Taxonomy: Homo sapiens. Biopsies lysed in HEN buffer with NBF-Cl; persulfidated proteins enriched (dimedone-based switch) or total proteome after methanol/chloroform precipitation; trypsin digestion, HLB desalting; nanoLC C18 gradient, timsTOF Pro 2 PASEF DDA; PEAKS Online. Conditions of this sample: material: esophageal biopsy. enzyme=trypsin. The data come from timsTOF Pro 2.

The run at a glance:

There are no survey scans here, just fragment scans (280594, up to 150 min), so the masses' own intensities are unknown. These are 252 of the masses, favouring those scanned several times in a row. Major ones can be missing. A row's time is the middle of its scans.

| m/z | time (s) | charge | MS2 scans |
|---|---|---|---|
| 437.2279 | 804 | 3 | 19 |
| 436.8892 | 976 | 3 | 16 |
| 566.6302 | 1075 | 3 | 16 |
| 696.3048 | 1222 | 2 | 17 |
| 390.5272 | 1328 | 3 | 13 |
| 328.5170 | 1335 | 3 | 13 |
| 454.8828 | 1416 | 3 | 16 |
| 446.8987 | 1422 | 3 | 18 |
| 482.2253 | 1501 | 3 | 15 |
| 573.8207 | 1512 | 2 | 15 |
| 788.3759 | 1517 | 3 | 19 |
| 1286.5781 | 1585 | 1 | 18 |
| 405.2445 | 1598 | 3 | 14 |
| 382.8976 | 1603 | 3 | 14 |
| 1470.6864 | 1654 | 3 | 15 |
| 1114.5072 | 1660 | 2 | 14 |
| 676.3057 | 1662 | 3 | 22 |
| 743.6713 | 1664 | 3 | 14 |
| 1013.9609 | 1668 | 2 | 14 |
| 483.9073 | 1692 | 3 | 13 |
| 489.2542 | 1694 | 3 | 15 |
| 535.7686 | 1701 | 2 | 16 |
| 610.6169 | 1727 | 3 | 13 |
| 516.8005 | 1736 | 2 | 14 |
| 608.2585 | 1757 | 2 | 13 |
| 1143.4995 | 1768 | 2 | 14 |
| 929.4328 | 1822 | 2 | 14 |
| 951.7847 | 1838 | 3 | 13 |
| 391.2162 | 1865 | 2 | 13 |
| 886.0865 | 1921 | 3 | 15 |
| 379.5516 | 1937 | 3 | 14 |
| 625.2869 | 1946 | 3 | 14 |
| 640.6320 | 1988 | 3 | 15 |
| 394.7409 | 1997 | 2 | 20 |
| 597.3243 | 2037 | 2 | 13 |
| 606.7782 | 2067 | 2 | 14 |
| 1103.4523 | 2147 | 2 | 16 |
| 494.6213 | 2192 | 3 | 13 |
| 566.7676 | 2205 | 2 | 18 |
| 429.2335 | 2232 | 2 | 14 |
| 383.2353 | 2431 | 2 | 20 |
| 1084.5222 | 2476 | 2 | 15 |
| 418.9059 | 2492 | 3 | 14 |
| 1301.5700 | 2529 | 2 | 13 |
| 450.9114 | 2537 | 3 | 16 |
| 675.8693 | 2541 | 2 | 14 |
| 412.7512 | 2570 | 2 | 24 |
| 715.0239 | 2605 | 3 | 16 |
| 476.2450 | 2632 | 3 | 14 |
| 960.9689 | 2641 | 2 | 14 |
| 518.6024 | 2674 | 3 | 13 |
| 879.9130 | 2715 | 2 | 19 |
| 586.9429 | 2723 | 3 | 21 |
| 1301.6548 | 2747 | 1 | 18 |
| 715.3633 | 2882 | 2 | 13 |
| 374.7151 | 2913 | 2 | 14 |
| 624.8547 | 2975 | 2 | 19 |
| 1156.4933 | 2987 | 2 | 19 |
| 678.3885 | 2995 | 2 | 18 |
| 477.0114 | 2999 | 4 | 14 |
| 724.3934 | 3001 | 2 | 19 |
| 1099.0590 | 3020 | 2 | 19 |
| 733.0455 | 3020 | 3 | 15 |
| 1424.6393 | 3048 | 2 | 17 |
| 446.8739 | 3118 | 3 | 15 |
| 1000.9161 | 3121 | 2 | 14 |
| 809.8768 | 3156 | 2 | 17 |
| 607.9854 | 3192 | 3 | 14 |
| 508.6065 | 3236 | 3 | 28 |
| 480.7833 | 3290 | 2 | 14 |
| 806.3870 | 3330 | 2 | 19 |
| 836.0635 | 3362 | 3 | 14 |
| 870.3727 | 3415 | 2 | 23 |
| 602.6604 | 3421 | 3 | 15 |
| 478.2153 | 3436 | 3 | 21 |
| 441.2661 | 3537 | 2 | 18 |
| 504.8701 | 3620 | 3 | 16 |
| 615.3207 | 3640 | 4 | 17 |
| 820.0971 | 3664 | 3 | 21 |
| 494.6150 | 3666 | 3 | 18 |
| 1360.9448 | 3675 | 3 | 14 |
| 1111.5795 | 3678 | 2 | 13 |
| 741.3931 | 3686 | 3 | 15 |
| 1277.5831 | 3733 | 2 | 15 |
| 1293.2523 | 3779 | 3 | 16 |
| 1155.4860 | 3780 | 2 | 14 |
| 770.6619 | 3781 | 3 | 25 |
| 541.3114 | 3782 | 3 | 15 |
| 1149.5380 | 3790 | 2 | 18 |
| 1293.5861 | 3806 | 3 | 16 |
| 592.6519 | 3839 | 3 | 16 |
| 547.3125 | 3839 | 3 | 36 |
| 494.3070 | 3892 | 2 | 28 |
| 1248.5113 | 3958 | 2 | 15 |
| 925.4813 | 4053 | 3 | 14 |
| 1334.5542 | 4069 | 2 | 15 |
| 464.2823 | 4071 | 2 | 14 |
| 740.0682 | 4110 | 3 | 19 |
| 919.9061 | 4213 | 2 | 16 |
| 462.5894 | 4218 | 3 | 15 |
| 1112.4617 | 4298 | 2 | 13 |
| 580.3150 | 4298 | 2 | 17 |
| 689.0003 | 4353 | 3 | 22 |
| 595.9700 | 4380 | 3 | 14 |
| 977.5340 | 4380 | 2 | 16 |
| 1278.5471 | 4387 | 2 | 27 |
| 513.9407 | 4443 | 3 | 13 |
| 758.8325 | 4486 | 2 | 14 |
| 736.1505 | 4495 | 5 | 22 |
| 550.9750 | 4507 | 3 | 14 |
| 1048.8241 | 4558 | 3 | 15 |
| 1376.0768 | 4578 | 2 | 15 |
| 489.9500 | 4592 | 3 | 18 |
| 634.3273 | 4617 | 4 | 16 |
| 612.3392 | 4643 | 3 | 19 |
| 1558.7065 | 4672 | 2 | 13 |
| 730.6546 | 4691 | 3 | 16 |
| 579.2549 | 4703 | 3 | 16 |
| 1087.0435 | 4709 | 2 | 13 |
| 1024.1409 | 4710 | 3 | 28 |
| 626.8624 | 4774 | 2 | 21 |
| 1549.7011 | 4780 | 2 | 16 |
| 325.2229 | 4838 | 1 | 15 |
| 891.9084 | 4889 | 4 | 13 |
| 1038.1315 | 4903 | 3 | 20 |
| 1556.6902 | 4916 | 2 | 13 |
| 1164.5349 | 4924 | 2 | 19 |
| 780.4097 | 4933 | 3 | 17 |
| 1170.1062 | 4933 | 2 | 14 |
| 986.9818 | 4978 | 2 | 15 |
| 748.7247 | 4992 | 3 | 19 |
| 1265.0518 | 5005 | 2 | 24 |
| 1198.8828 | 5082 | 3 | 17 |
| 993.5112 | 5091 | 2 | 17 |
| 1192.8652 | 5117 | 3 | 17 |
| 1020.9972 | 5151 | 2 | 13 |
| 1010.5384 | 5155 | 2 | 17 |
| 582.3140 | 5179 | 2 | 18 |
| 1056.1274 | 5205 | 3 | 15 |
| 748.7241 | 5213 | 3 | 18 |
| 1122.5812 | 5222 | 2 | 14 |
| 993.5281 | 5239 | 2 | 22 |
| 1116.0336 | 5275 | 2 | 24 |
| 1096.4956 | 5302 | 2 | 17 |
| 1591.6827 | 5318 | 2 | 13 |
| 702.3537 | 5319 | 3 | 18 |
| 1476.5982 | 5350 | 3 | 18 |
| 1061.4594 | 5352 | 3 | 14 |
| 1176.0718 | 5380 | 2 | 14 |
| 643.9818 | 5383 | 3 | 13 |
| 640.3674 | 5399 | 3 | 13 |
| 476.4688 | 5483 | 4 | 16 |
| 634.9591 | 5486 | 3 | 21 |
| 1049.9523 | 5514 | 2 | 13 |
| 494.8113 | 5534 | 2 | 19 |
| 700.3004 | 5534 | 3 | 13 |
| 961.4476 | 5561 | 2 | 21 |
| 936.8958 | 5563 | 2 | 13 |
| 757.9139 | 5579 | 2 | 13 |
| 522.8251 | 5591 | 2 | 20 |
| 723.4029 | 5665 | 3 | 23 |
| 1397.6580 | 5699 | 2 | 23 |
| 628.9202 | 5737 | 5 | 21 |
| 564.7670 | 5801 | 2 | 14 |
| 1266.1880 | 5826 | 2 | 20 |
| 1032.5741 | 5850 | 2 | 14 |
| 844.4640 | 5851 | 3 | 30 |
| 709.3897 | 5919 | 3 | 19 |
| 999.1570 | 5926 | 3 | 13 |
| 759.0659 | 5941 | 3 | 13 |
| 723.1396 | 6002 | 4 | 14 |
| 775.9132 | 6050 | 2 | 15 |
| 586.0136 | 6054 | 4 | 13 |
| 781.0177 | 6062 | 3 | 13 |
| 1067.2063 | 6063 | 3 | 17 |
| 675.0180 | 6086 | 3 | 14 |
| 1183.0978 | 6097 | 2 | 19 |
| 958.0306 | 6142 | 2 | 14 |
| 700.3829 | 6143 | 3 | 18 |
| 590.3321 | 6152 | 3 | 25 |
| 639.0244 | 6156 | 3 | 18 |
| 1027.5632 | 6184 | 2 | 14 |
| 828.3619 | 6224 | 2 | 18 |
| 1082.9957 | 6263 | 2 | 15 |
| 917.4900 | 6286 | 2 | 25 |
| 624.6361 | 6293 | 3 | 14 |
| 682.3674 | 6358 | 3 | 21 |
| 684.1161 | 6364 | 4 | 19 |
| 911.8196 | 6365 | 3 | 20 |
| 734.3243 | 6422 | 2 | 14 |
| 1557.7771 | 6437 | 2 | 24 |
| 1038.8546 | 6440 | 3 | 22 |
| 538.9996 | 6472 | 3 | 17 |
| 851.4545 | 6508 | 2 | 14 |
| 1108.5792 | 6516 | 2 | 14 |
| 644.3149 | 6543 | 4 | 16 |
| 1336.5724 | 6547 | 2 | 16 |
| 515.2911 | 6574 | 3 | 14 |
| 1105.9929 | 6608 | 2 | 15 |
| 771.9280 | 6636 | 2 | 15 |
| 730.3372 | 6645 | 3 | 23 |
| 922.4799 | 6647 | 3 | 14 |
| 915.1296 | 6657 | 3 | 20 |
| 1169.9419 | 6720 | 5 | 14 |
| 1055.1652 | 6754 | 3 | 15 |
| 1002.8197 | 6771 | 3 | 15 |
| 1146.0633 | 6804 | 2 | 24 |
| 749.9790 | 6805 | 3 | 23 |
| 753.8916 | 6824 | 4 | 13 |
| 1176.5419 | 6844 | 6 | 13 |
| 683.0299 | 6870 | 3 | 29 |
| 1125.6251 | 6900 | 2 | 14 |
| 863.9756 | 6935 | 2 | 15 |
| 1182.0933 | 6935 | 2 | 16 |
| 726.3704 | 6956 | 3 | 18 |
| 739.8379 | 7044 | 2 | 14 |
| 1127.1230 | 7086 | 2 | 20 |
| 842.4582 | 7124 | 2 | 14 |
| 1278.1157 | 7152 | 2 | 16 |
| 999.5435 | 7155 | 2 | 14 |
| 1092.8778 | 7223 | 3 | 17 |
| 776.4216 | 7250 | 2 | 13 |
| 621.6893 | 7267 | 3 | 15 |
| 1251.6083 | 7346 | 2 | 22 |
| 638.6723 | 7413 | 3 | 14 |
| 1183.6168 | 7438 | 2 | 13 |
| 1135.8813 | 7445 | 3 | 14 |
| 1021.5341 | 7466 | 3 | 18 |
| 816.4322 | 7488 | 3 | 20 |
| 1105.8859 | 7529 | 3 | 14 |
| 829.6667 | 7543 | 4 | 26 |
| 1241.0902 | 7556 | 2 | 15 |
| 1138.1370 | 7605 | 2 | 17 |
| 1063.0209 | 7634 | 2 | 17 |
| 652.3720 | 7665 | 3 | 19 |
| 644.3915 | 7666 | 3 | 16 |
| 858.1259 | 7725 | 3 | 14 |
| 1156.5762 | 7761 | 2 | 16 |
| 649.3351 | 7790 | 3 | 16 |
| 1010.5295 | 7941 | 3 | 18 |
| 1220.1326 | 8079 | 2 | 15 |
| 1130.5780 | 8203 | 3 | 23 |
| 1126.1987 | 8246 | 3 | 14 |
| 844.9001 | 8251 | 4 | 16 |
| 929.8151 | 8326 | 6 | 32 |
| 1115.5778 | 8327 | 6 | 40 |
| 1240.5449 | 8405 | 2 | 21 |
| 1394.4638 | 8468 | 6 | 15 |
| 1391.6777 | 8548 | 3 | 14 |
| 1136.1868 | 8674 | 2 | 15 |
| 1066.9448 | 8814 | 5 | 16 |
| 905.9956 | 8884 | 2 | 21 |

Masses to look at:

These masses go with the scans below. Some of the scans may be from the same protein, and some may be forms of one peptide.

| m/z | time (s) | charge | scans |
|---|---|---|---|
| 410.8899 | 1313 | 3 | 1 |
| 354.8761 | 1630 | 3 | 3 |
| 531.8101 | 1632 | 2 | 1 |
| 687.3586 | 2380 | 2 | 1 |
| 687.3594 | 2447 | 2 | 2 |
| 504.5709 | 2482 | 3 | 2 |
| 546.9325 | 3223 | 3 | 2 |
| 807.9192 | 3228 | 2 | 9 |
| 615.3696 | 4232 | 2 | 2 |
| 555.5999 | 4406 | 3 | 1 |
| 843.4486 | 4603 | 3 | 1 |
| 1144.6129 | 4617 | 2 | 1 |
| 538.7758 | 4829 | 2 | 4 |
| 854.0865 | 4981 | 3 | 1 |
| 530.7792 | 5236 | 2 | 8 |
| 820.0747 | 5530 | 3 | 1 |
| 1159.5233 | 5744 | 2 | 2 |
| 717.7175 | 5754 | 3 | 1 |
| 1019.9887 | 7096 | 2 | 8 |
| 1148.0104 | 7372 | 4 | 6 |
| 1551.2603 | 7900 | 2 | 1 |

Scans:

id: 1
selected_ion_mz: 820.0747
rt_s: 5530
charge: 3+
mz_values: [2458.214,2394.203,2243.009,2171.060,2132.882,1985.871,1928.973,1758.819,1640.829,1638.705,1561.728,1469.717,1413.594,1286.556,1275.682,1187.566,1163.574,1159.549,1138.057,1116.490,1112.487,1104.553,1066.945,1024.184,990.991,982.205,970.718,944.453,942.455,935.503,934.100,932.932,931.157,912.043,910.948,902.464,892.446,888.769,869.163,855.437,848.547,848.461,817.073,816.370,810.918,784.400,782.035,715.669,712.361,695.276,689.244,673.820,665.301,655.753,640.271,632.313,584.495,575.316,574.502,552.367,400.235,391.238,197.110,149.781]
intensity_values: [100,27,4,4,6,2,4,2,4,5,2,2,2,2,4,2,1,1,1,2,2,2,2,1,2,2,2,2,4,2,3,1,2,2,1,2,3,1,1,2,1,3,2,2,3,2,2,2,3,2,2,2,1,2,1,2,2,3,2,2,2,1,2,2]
Putative IDs:
1) KGLEFPM(ox)TDLDM(ox)LSPIHTPQR [0.90]
Source protein: Target of Myb1 membrane trafficking protein (TOM1, O60784)
Annotation:
400.235 → y3
575.316 → b5
712.361 → y12²⁺
848.461 → y7
910.948 → b16²⁺
935.503 → y8
942.455 → y16²⁺
2458.214 → parent

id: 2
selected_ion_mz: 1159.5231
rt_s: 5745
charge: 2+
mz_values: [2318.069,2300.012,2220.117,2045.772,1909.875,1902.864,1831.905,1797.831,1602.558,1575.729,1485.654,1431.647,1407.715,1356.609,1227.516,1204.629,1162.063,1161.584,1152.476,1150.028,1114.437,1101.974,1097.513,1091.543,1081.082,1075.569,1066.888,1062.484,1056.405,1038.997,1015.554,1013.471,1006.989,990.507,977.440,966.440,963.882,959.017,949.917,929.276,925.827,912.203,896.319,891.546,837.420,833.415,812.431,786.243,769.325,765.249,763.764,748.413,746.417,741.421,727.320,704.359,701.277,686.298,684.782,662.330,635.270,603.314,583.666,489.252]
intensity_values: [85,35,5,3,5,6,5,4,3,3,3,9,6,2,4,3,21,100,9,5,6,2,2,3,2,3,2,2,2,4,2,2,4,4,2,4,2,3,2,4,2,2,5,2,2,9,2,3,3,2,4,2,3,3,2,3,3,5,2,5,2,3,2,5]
Putative IDs:
1) LEDEFDM(ox)FALTR(cit)GSSLADQR [0.35]
Source protein: Target of Myb1 membrane trafficking protein (TOM1, O60784), if the peptide is right
Annotation:
833.415 → y8
896.319 → b7
990.507 → y9
1091.543 → y10
1114.437 → b9
1204.629 → y11
1227.516 → b10
1485.654 → b12
2318.069 → parent

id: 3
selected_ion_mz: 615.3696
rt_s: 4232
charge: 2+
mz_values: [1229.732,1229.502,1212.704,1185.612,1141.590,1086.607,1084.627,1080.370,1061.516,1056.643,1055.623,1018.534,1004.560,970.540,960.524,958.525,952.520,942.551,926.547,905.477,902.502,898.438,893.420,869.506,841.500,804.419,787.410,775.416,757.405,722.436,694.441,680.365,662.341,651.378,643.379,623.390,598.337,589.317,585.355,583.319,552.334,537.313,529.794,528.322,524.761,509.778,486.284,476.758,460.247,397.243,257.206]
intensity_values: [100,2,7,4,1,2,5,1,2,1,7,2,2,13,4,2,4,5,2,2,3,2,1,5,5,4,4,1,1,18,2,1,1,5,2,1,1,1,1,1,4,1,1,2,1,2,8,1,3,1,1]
Putative IDs:
1) RGPLQVAFTIK [0.99]
Source protein: NADPH:adrenodoxin oxidoreductase, mitochondrial (FDXR, P22570)
Annotation:
528.322 → y10-H2O²⁺
537.313 → y10²⁺
552.334 → b5
694.441 → a7
722.436 → b7
869.506 → b8
952.520 → b9-H2O
970.540 → b9
1055.623 → y10-H2O

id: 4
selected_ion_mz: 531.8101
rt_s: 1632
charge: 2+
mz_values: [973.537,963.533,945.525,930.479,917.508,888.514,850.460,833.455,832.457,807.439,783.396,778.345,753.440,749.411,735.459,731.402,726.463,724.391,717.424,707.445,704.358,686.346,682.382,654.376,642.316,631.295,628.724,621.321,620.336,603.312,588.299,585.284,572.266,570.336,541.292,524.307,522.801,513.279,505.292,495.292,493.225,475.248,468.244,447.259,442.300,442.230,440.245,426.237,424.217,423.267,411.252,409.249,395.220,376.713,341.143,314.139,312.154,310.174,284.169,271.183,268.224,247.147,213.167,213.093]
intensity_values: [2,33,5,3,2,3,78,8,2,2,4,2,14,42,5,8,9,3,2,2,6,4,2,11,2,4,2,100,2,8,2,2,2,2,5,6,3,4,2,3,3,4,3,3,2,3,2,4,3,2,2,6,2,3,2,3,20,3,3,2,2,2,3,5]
Putative IDs:
1) VITKPDVYK [0.99]
Source protein: Nascent polypeptide-associated complex subunit alpha (NACA, Q13765) (or a close relative)
Annotation:
310.174 → y2
312.154 → int(PDV)
409.249 → y3
440.245 → int(KPDV)
442.300 → b4
522.801 → parent-H2O²⁺
603.312 → y5-H2O
621.321 → y5
654.376 → b6
731.402 → y6-H2O
749.411 → y6
753.440 → b7
832.457 → y7-H2O
850.460 → y7
945.525 → y8-H2O
963.533 → y8

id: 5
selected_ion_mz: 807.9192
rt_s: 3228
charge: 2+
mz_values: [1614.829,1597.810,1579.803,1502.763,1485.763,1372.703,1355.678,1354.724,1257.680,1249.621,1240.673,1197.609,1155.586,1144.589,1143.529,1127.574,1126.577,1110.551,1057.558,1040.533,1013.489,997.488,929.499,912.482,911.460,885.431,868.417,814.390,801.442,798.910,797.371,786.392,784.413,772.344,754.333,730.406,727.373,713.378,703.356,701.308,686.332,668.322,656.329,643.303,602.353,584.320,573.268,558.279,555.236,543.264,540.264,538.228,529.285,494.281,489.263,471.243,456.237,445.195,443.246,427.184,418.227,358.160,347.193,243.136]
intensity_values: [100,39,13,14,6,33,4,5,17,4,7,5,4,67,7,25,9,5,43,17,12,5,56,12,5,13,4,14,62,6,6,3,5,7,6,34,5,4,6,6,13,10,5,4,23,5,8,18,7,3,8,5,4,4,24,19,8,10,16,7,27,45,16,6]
Putative IDs:
1) IEDLSQQAQLAAAEK [0.99]
Source protein: Nascent polypeptide-associated complex subunit alpha (NACA, Q13765)
Annotation:
243.136 → b2
347.193 → y3
358.160 → b3
418.227 → y4
443.246 → a4
445.195 → int(EDLS)
471.243 → b4
489.263 → y5
529.285 → y10²⁺
540.264 → b5-H2O
558.279 → b5
602.353 → y6
668.322 → b6-H2O
686.332 → b6
713.378 → y7-NH3
730.406 → y7
784.413 → y8-NH3
786.392 → a7
797.371 → b7-NH3
798.910 → parent-H2O²⁺
801.442 → y8
814.390 → b7
868.417 → b8-NH3
885.431 → b8
912.482 → y9-NH3
929.499 → y9
1013.489 → b9
1040.533 → y10-NH3
1057.558 → y10
1126.577 → b10
1127.574 → y11-NH3
1144.589 → y11
1197.609 → b11
1257.680 → y12
1355.678 → y13-NH3
1372.703 → y13
1614.829 → parent

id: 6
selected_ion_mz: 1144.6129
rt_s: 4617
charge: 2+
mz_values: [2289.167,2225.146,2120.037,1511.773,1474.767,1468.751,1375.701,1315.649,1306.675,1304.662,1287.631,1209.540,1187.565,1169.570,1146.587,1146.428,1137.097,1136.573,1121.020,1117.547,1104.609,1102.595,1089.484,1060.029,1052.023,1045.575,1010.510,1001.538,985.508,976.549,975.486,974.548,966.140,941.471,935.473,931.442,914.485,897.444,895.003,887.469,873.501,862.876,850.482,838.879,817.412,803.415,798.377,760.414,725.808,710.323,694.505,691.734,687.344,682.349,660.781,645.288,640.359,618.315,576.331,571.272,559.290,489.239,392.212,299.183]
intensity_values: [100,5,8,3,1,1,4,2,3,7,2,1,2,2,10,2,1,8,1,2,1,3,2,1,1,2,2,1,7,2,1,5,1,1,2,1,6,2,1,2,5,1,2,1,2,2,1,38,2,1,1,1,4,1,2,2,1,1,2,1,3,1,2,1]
Putative IDs:
1) AVQLM(ox)QQVASNGATLPSALSASK [0.90]
Source protein: BAR/IMD domain-containing adapter protein 2 (BAIAP2, Q9UQB8)
Annotation:
392.212 → y4
559.290 → b5
576.331 → y6
687.344 → b6
760.414 → y8
798.377 → b7-NH3
873.501 → y9
897.444 → b8-NH3
974.548 → y10
985.508 → b9
1045.575 → y11
1102.595 → y12
1169.570 → b11-NH3

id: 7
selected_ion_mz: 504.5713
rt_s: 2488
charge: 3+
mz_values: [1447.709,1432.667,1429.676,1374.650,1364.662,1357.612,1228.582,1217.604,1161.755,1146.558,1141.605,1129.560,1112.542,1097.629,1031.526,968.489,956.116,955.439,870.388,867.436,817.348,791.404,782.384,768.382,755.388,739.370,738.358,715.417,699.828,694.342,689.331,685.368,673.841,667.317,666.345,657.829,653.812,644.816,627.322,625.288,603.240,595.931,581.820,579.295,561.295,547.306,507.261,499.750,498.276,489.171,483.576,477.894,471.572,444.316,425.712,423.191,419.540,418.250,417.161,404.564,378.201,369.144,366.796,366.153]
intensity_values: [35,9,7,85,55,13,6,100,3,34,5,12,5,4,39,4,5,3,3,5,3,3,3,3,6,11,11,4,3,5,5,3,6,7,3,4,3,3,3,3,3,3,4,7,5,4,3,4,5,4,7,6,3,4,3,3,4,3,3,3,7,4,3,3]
Putative IDs:
1) M(ox)FADYLAHESRR [0.99]
Source protein: Coatomer subunit epsilon (COPE, O14579)
Annotation:
366.153 → b3
378.201 → y6²⁺
418.250 → y3
507.261 → y8-H2O²⁺
666.345 → y5-H2O
667.317 → y5-NH3
673.841 → y11-H2O²⁺
738.358 → y6-NH3
755.388 → y6
1031.526 → y8
1129.560 → y9-NH3
1146.558 → y9
1217.604 → y10
1364.662 → y11

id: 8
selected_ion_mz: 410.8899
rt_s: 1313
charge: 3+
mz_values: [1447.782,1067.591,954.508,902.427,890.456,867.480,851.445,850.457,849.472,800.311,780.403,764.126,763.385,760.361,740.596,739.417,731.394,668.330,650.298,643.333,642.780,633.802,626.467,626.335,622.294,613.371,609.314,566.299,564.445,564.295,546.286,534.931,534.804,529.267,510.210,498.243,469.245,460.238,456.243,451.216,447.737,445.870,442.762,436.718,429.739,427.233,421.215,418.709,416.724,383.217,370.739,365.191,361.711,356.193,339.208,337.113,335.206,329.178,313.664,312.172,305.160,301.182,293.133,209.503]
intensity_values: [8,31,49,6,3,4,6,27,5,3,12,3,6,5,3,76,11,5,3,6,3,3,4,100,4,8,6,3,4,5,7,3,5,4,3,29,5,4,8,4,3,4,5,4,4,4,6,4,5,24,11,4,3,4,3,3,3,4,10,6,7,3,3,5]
Putative IDs:
1) YLSQLKDAHR [0.99]
Source protein: Coatomer subunit epsilon (COPE, O14579)
Annotation:
305.160 → y5-NH3²⁺
312.172 → y2
329.178 → int(LSQ)
383.217 → y3
469.245 → y8-NH3²⁺
498.243 → y4
609.314 → y5-NH3
626.335 → y5
739.417 → y6
849.472 → y7-H2O
850.457 → y7-NH3
867.480 → y7
954.508 → y8
1067.591 → y9

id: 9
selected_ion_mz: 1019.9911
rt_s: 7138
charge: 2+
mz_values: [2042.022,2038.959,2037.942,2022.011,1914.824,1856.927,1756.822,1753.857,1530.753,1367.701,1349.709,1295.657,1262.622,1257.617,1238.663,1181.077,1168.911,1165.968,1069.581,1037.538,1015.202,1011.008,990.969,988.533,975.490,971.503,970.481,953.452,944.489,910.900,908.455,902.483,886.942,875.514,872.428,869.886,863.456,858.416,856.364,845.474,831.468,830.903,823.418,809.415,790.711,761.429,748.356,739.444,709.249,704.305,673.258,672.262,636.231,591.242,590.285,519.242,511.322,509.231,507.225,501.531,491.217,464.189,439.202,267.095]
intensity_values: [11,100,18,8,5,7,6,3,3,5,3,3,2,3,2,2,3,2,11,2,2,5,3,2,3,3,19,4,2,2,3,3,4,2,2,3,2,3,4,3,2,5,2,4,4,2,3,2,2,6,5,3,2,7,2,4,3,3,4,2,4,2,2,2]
Putative IDs:
1) ALKNNSNDIVNAIM(diox)ELTM(ox) [0.40]
Source protein: Nascent polypeptide-associated complex subunit alpha (NACA, Q13765), if the peptide is right
Annotation:
491.217 → y4-H2O
509.231 → y4
672.262 → y5
856.364 → y7
886.942 → b16²⁺
953.452 → b9-NH3
970.481 → b9
1069.581 → b10
1349.709 → b13-H2O
1367.701 → b13
1530.753 → b14
1856.927 → b17-NH3
2038.959 → parent

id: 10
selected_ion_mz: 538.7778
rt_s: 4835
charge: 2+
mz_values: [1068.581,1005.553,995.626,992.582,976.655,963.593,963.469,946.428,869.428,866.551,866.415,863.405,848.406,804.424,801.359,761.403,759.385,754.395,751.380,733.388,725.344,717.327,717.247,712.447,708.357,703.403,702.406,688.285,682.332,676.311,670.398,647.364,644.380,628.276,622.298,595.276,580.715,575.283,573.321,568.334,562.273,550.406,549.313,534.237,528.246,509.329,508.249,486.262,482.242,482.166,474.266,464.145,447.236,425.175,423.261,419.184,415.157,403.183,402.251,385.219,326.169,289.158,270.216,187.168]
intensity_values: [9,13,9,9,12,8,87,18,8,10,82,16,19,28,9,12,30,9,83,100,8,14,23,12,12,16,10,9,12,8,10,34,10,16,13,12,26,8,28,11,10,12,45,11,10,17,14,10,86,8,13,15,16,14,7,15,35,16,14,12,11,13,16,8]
Putative IDs:
1) IPDW(ox)FLNR [0.90]
Source protein: Small ribosomal subunit protein uS13 (RPS18, P62269)
Annotation:
289.158 → y2
326.169 → b3
385.219 → y3-NH3
402.251 → y3
482.242 → y7²⁺
528.246 → b4
549.313 → y4
751.380 → y5
848.406 → y6-H2O
866.415 → y6
946.428 → y7-NH3
963.469 → y7

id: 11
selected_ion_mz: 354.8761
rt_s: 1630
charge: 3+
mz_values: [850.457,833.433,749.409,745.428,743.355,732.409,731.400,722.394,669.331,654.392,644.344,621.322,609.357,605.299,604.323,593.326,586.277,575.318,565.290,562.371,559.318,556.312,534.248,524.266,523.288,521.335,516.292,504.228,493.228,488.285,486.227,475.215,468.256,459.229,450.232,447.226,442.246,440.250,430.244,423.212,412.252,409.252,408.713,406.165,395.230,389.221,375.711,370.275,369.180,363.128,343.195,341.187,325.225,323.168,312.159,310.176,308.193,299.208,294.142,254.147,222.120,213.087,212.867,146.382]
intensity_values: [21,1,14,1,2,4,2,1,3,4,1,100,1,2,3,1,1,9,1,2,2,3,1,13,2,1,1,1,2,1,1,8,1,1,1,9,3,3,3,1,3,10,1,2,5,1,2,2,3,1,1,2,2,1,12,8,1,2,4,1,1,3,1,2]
Same neutral mass as scan 4, at another charge and at about the same time. Shared peaks include that scan's b6, y2, y3, y5, y6 and y7.
Putative IDs:
1) VITKPDVYK [0.99]
Source protein: Nascent polypeptide-associated complex subunit alpha (NACA, Q13765) (or a close relative)
Annotation:
213.087 → int(PD)
310.176 → y2
409.252 → y3
440.250 → int(KPDV)
475.215 → int(PDVY)
521.335 → b5-H2O
524.266 → y4
621.322 → y5
654.392 → b6
731.400 → y6-H2O
749.409 → y6
833.433 → y7-NH3
850.457 → y7

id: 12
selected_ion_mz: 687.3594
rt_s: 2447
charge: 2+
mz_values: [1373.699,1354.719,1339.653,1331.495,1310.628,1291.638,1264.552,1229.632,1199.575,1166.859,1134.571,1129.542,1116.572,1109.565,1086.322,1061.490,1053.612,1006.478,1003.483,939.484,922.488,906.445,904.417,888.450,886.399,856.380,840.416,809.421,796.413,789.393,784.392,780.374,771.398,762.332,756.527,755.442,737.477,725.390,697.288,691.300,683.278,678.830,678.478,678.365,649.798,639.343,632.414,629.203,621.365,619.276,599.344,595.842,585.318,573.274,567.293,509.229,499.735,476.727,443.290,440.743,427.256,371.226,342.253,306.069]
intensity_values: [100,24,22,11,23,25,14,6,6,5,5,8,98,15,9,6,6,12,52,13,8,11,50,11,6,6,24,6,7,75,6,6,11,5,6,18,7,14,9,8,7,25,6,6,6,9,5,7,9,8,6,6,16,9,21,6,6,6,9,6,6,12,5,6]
Putative IDs:
1) EKLVDPQEM(ox)LR [0.99]
Source protein: NADPH:adrenodoxin oxidoreductase, mitochondrial (FDXR, P22570)
Annotation:
371.226 → b3
585.318 → b5
678.365 → parent-H2O²⁺
725.390 → y6-CH4SO
789.393 → y6
840.416 → y7-CH4SO
886.399 → y7-H2O
904.417 → y7
939.484 → b8
1003.483 → y8
1116.572 → y9
1199.575 → b10
1373.699 → parent

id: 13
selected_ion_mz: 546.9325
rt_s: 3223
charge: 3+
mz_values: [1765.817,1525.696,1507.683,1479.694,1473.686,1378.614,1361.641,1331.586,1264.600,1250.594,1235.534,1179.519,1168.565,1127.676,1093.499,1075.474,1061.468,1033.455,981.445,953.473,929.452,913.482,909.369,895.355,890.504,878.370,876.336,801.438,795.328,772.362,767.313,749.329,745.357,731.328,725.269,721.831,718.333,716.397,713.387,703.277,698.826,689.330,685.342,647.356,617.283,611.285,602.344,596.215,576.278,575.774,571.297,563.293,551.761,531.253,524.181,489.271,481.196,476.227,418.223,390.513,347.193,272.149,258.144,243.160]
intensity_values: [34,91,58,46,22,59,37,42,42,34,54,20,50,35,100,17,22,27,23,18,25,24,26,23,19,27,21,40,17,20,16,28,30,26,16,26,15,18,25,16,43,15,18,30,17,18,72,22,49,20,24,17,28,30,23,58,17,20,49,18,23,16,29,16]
Putative IDs: none found

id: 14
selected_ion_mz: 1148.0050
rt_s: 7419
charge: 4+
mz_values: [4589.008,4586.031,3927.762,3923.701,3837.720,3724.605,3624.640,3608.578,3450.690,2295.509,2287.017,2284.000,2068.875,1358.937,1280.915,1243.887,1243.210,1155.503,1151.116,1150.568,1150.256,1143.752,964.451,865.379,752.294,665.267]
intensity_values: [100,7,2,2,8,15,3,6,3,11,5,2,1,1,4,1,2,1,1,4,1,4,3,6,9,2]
Putative IDs: no reliable match

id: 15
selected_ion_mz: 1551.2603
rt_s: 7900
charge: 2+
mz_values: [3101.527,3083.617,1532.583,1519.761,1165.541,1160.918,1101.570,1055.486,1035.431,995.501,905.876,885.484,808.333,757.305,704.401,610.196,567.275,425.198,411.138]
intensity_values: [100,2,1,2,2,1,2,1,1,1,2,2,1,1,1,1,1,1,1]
Putative IDs:
1) VM(ox)SEM(ox)LTELVPTQAEPADLELLQELNR [0.60]
Source protein: Target of Myb1 membrane trafficking protein (TOM1, O60784), if the peptide is right
Annotation:
1165.541 → b10
3101.527 → parent

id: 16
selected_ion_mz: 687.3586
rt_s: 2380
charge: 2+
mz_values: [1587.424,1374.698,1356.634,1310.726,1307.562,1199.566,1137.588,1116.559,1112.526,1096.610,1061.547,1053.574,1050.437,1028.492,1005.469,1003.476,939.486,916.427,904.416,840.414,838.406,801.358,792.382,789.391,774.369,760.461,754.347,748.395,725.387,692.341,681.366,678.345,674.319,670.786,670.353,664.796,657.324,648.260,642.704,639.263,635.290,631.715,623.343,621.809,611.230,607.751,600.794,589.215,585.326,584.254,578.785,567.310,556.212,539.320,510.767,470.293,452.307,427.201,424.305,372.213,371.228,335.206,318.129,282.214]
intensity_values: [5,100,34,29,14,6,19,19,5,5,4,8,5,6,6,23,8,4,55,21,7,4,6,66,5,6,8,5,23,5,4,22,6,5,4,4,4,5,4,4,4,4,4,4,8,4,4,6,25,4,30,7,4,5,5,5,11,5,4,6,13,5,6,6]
Same precursor as scan 12. Recurring here: scan 12's b3, b5, b8, y6, y7, y8 and y9.
Putative IDs:
1) EKLVDPQEM(ox)LR [0.99]
Source protein: NADPH:adrenodoxin oxidoreductase, mitochondrial (FDXR, P22570)
Annotation:
371.228 → b3
470.293 → b4
567.310 → b5-H2O
585.326 → b5
674.319 → y5-H2O
678.345 → parent-H2O²⁺
692.341 → y5
725.387 → y6-CH4SO
789.391 → y6
840.414 → y7-CH4SO
904.416 → y7
939.486 → b8
1003.476 → y8
1116.559 → y9

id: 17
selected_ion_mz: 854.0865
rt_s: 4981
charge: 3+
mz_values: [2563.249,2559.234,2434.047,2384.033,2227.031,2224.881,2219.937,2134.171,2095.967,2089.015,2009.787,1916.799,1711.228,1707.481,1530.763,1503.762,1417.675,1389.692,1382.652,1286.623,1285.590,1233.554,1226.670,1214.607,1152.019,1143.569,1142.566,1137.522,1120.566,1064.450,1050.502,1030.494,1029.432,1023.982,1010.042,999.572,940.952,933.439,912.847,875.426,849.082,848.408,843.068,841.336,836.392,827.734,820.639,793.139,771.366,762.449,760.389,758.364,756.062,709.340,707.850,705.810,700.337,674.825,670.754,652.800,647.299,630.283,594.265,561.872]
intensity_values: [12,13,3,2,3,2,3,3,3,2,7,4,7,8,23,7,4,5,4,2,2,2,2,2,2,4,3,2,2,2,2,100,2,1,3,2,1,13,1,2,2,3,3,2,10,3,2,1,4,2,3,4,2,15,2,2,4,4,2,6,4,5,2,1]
Putative IDs:
1) SSSTGNLLDKDDLAIPPPDYGAASR [0.90]
Source protein: BAR/IMD domain-containing adapter protein 2 (BAIAP2, Q9UQB8)
Annotation:
630.283 → b7-NH3
647.299 → b7
700.337 → b14-H2O²⁺
709.340 → b14²⁺
760.389 → b8
836.392 → y8
848.408 → parent-NH3³⁺
933.439 → y9
1030.494 → y10
1050.502 → b20²⁺
1143.569 → y11
1214.607 → y12
1233.554 → b12
1417.675 → b14
1530.763 → b15

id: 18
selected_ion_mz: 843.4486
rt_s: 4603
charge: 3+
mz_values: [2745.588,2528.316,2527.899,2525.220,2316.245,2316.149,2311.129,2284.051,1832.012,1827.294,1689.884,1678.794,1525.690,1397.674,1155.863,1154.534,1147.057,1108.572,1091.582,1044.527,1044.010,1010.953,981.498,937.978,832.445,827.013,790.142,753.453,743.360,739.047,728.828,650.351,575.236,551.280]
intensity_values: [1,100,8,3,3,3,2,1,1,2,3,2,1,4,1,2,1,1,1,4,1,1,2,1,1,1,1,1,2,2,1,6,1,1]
Putative IDs:
1) VITKPDVYKSPASDTYIVFGEAK [0.90]
Source protein: Nascent polypeptide-associated complex subunit alpha (NACA, Q13765)
Annotation:
551.280 → y5
650.351 → y6
739.047 → y20³⁺
753.453 → b7
937.978 → y17²⁺
1044.010 → y19²⁺
1091.582 → b20²⁺
1397.674 → y13
2316.149 → y21
2528.316 → parent

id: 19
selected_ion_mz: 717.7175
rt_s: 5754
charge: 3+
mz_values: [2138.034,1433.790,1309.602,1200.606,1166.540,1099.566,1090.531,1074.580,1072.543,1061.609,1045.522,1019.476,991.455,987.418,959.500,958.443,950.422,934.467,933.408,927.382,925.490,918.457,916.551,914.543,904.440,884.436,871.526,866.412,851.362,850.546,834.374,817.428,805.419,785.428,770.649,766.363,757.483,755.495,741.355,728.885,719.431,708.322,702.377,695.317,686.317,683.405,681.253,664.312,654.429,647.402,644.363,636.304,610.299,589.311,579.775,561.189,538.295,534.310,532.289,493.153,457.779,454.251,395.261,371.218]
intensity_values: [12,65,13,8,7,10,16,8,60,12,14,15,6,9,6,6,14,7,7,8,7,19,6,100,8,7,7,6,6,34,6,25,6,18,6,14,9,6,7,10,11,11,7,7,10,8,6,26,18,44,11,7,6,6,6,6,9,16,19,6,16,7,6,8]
Putative IDs:
1) TSTGKETVNATFPVAIVM(ox)LR [0.90]
Source protein: Deoxyribose-phosphate aldolase (DERA, Q9Y315)
Annotation:
457.779 → y8²⁺
534.310 → y4
610.299 → b12-H2O²⁺
647.402 → y5
654.429 → y6-CH4SO
914.543 → y8
918.457 → b9
1061.609 → y9
1072.543 → b11-H2O
1090.531 → b11

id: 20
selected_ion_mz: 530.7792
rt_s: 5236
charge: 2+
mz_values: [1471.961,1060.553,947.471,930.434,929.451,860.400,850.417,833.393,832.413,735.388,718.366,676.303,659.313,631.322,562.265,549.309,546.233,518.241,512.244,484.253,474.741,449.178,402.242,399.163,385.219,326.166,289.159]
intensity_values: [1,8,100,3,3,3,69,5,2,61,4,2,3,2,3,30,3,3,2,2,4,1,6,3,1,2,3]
Compared with scan 10, the neutral mass is about 16.00 Da lighter. Shared peaks include that scan's b3, y2, y3 and y4. Moved by the same mass: scan 10's b4 to 512.244, y5 to 735.388, y6 to 850.417, y7 to 947.471.
Putative IDs:
1) IPDWFLNR [0.99]
Source protein: Small ribosomal subunit protein uS13 (RPS18, P62269)
Annotation:
289.159 → y2
326.166 → b3
385.219 → y3-NH3
399.163 → int(PDW)
402.242 → y3
449.178 → int(DWF)
484.253 → a4
512.244 → b4
546.233 → int(PDWF)
549.309 → y4
631.322 → a5
659.313 → b5
718.366 → y5-NH3
735.388 → y5
832.413 → y6-H2O
833.393 → y6-NH3
850.417 → y6
929.451 → y7-H2O
930.434 → y7-NH3
947.471 → y7
1060.553 → parent

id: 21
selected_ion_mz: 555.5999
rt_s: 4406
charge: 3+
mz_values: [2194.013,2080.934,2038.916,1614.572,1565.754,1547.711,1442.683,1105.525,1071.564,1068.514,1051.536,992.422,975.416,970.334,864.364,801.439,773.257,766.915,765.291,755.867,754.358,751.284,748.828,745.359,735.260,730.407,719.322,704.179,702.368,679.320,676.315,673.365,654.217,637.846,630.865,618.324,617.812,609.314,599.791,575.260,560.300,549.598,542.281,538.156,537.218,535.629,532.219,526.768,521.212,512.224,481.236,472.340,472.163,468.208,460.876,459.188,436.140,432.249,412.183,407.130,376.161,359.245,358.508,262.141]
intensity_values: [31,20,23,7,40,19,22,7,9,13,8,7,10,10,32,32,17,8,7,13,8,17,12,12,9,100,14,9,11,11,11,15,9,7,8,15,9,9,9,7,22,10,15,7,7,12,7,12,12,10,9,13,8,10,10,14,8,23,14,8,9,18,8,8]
Putative IDs:
1) VSEGGPAEIAGLQIGDK and an aluminium ion in place of three protons (+23.958 Da), position not fixed by the fragments [0.90]
Source protein: Tax1-binding protein 3 (TAX1BP3, O14907)
Annotation:
262.141 → y2
412.183 → b5-H2O
432.249 → y4
549.598 → parent-H2O³⁺
560.300 → y5
609.314 → y12-H2O²⁺
618.324 → y12²⁺
730.407 → y7
751.284 → b8
801.439 → y8
864.364 → b9
992.422 → b11
1105.525 → b12
1547.711 → y16-H2O
1565.754 → y16

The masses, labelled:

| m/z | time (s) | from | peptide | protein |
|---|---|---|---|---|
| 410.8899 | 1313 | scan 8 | YLSQLKDAHR | COPE |
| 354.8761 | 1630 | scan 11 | VITKPDVYK | NACA (or a close relative) |
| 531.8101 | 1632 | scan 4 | VITKPDVYK | NACA (or a close relative) |
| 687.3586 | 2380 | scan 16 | EKLVDPQEM(ox)LR | FDXR |
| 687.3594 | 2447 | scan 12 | EKLVDPQEM(ox)LR | FDXR |
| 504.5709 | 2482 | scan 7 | M(ox)FADYLAHESRR | COPE |
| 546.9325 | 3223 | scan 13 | not assigned | - |
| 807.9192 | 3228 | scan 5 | IEDLSQQAQLAAAEK | NACA |
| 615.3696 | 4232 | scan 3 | RGPLQVAFTIK | FDXR |
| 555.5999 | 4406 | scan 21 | VSEGGPAEIAGLQIGDK + an aluminium ion in place of three protons (+23.958 Da) (site open) | TAX1BP3 |
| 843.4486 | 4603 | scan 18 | VITKPDVYKSPASDTYIVFGEAK | NACA |
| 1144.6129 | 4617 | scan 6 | AVQLM(ox)QQVASNGATLPSALSASK | BAIAP2 |
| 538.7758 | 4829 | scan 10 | IPDW(ox)FLNR | RPS18 |
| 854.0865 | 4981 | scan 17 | SSSTGNLLDKDDLAIPPPDYGAASR | BAIAP2 |
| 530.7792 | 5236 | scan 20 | IPDWFLNR | RPS18 |
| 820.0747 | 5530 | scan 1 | KGLEFPM(ox)TDLDM(ox)LSPIHTPQR | TOM1 |
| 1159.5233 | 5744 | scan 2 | LEDEFDM(ox)FALTR(cit)GSSLADQR (only a guess) | TOM1, if the peptide is right |
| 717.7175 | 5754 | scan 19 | TSTGKETVNATFPVAIVM(ox)LR | DERA |
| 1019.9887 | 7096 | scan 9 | ALKNNSNDIVNAIM(diox)ELTM(ox) (only a guess) | NACA, if the peptide is right |
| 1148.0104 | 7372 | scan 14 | not assigned | - |
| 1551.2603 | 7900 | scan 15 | VM(ox)SEM(ox)LTELVPTQAEPADLELLQELNR (uncertain) | TOM1, if the peptide is right |

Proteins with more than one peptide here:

- Scans 3, 12 and 16: 2 peptides of NADPH:adrenodoxin oxidoreductase, mitochondrial (FDXR, P22570). These scans cover residues 229-239 and 477-487 of its 491 residues.
- Scans 4, 5, 11 and 18: 3 peptides of Nascent polypeptide-associated complex subunit alpha (NACA, Q13765). These scans cover residues 105-142 of its 215 residues. 1 of the peptides could also come from a close relative. Scan 9 may belong here too.
- Scans 6 and 17: 2 peptides of BAR/IMD domain-containing adapter protein 2 (BAIAP2, Q9UQB8). These scans cover residues 240-262 and 452-476 of its 552 residues.
- Scans 7 and 8: 2 peptides of Coatomer subunit epsilon (COPE, O14579). These scans cover residues 86-97 and 273-282 of its 308 residues.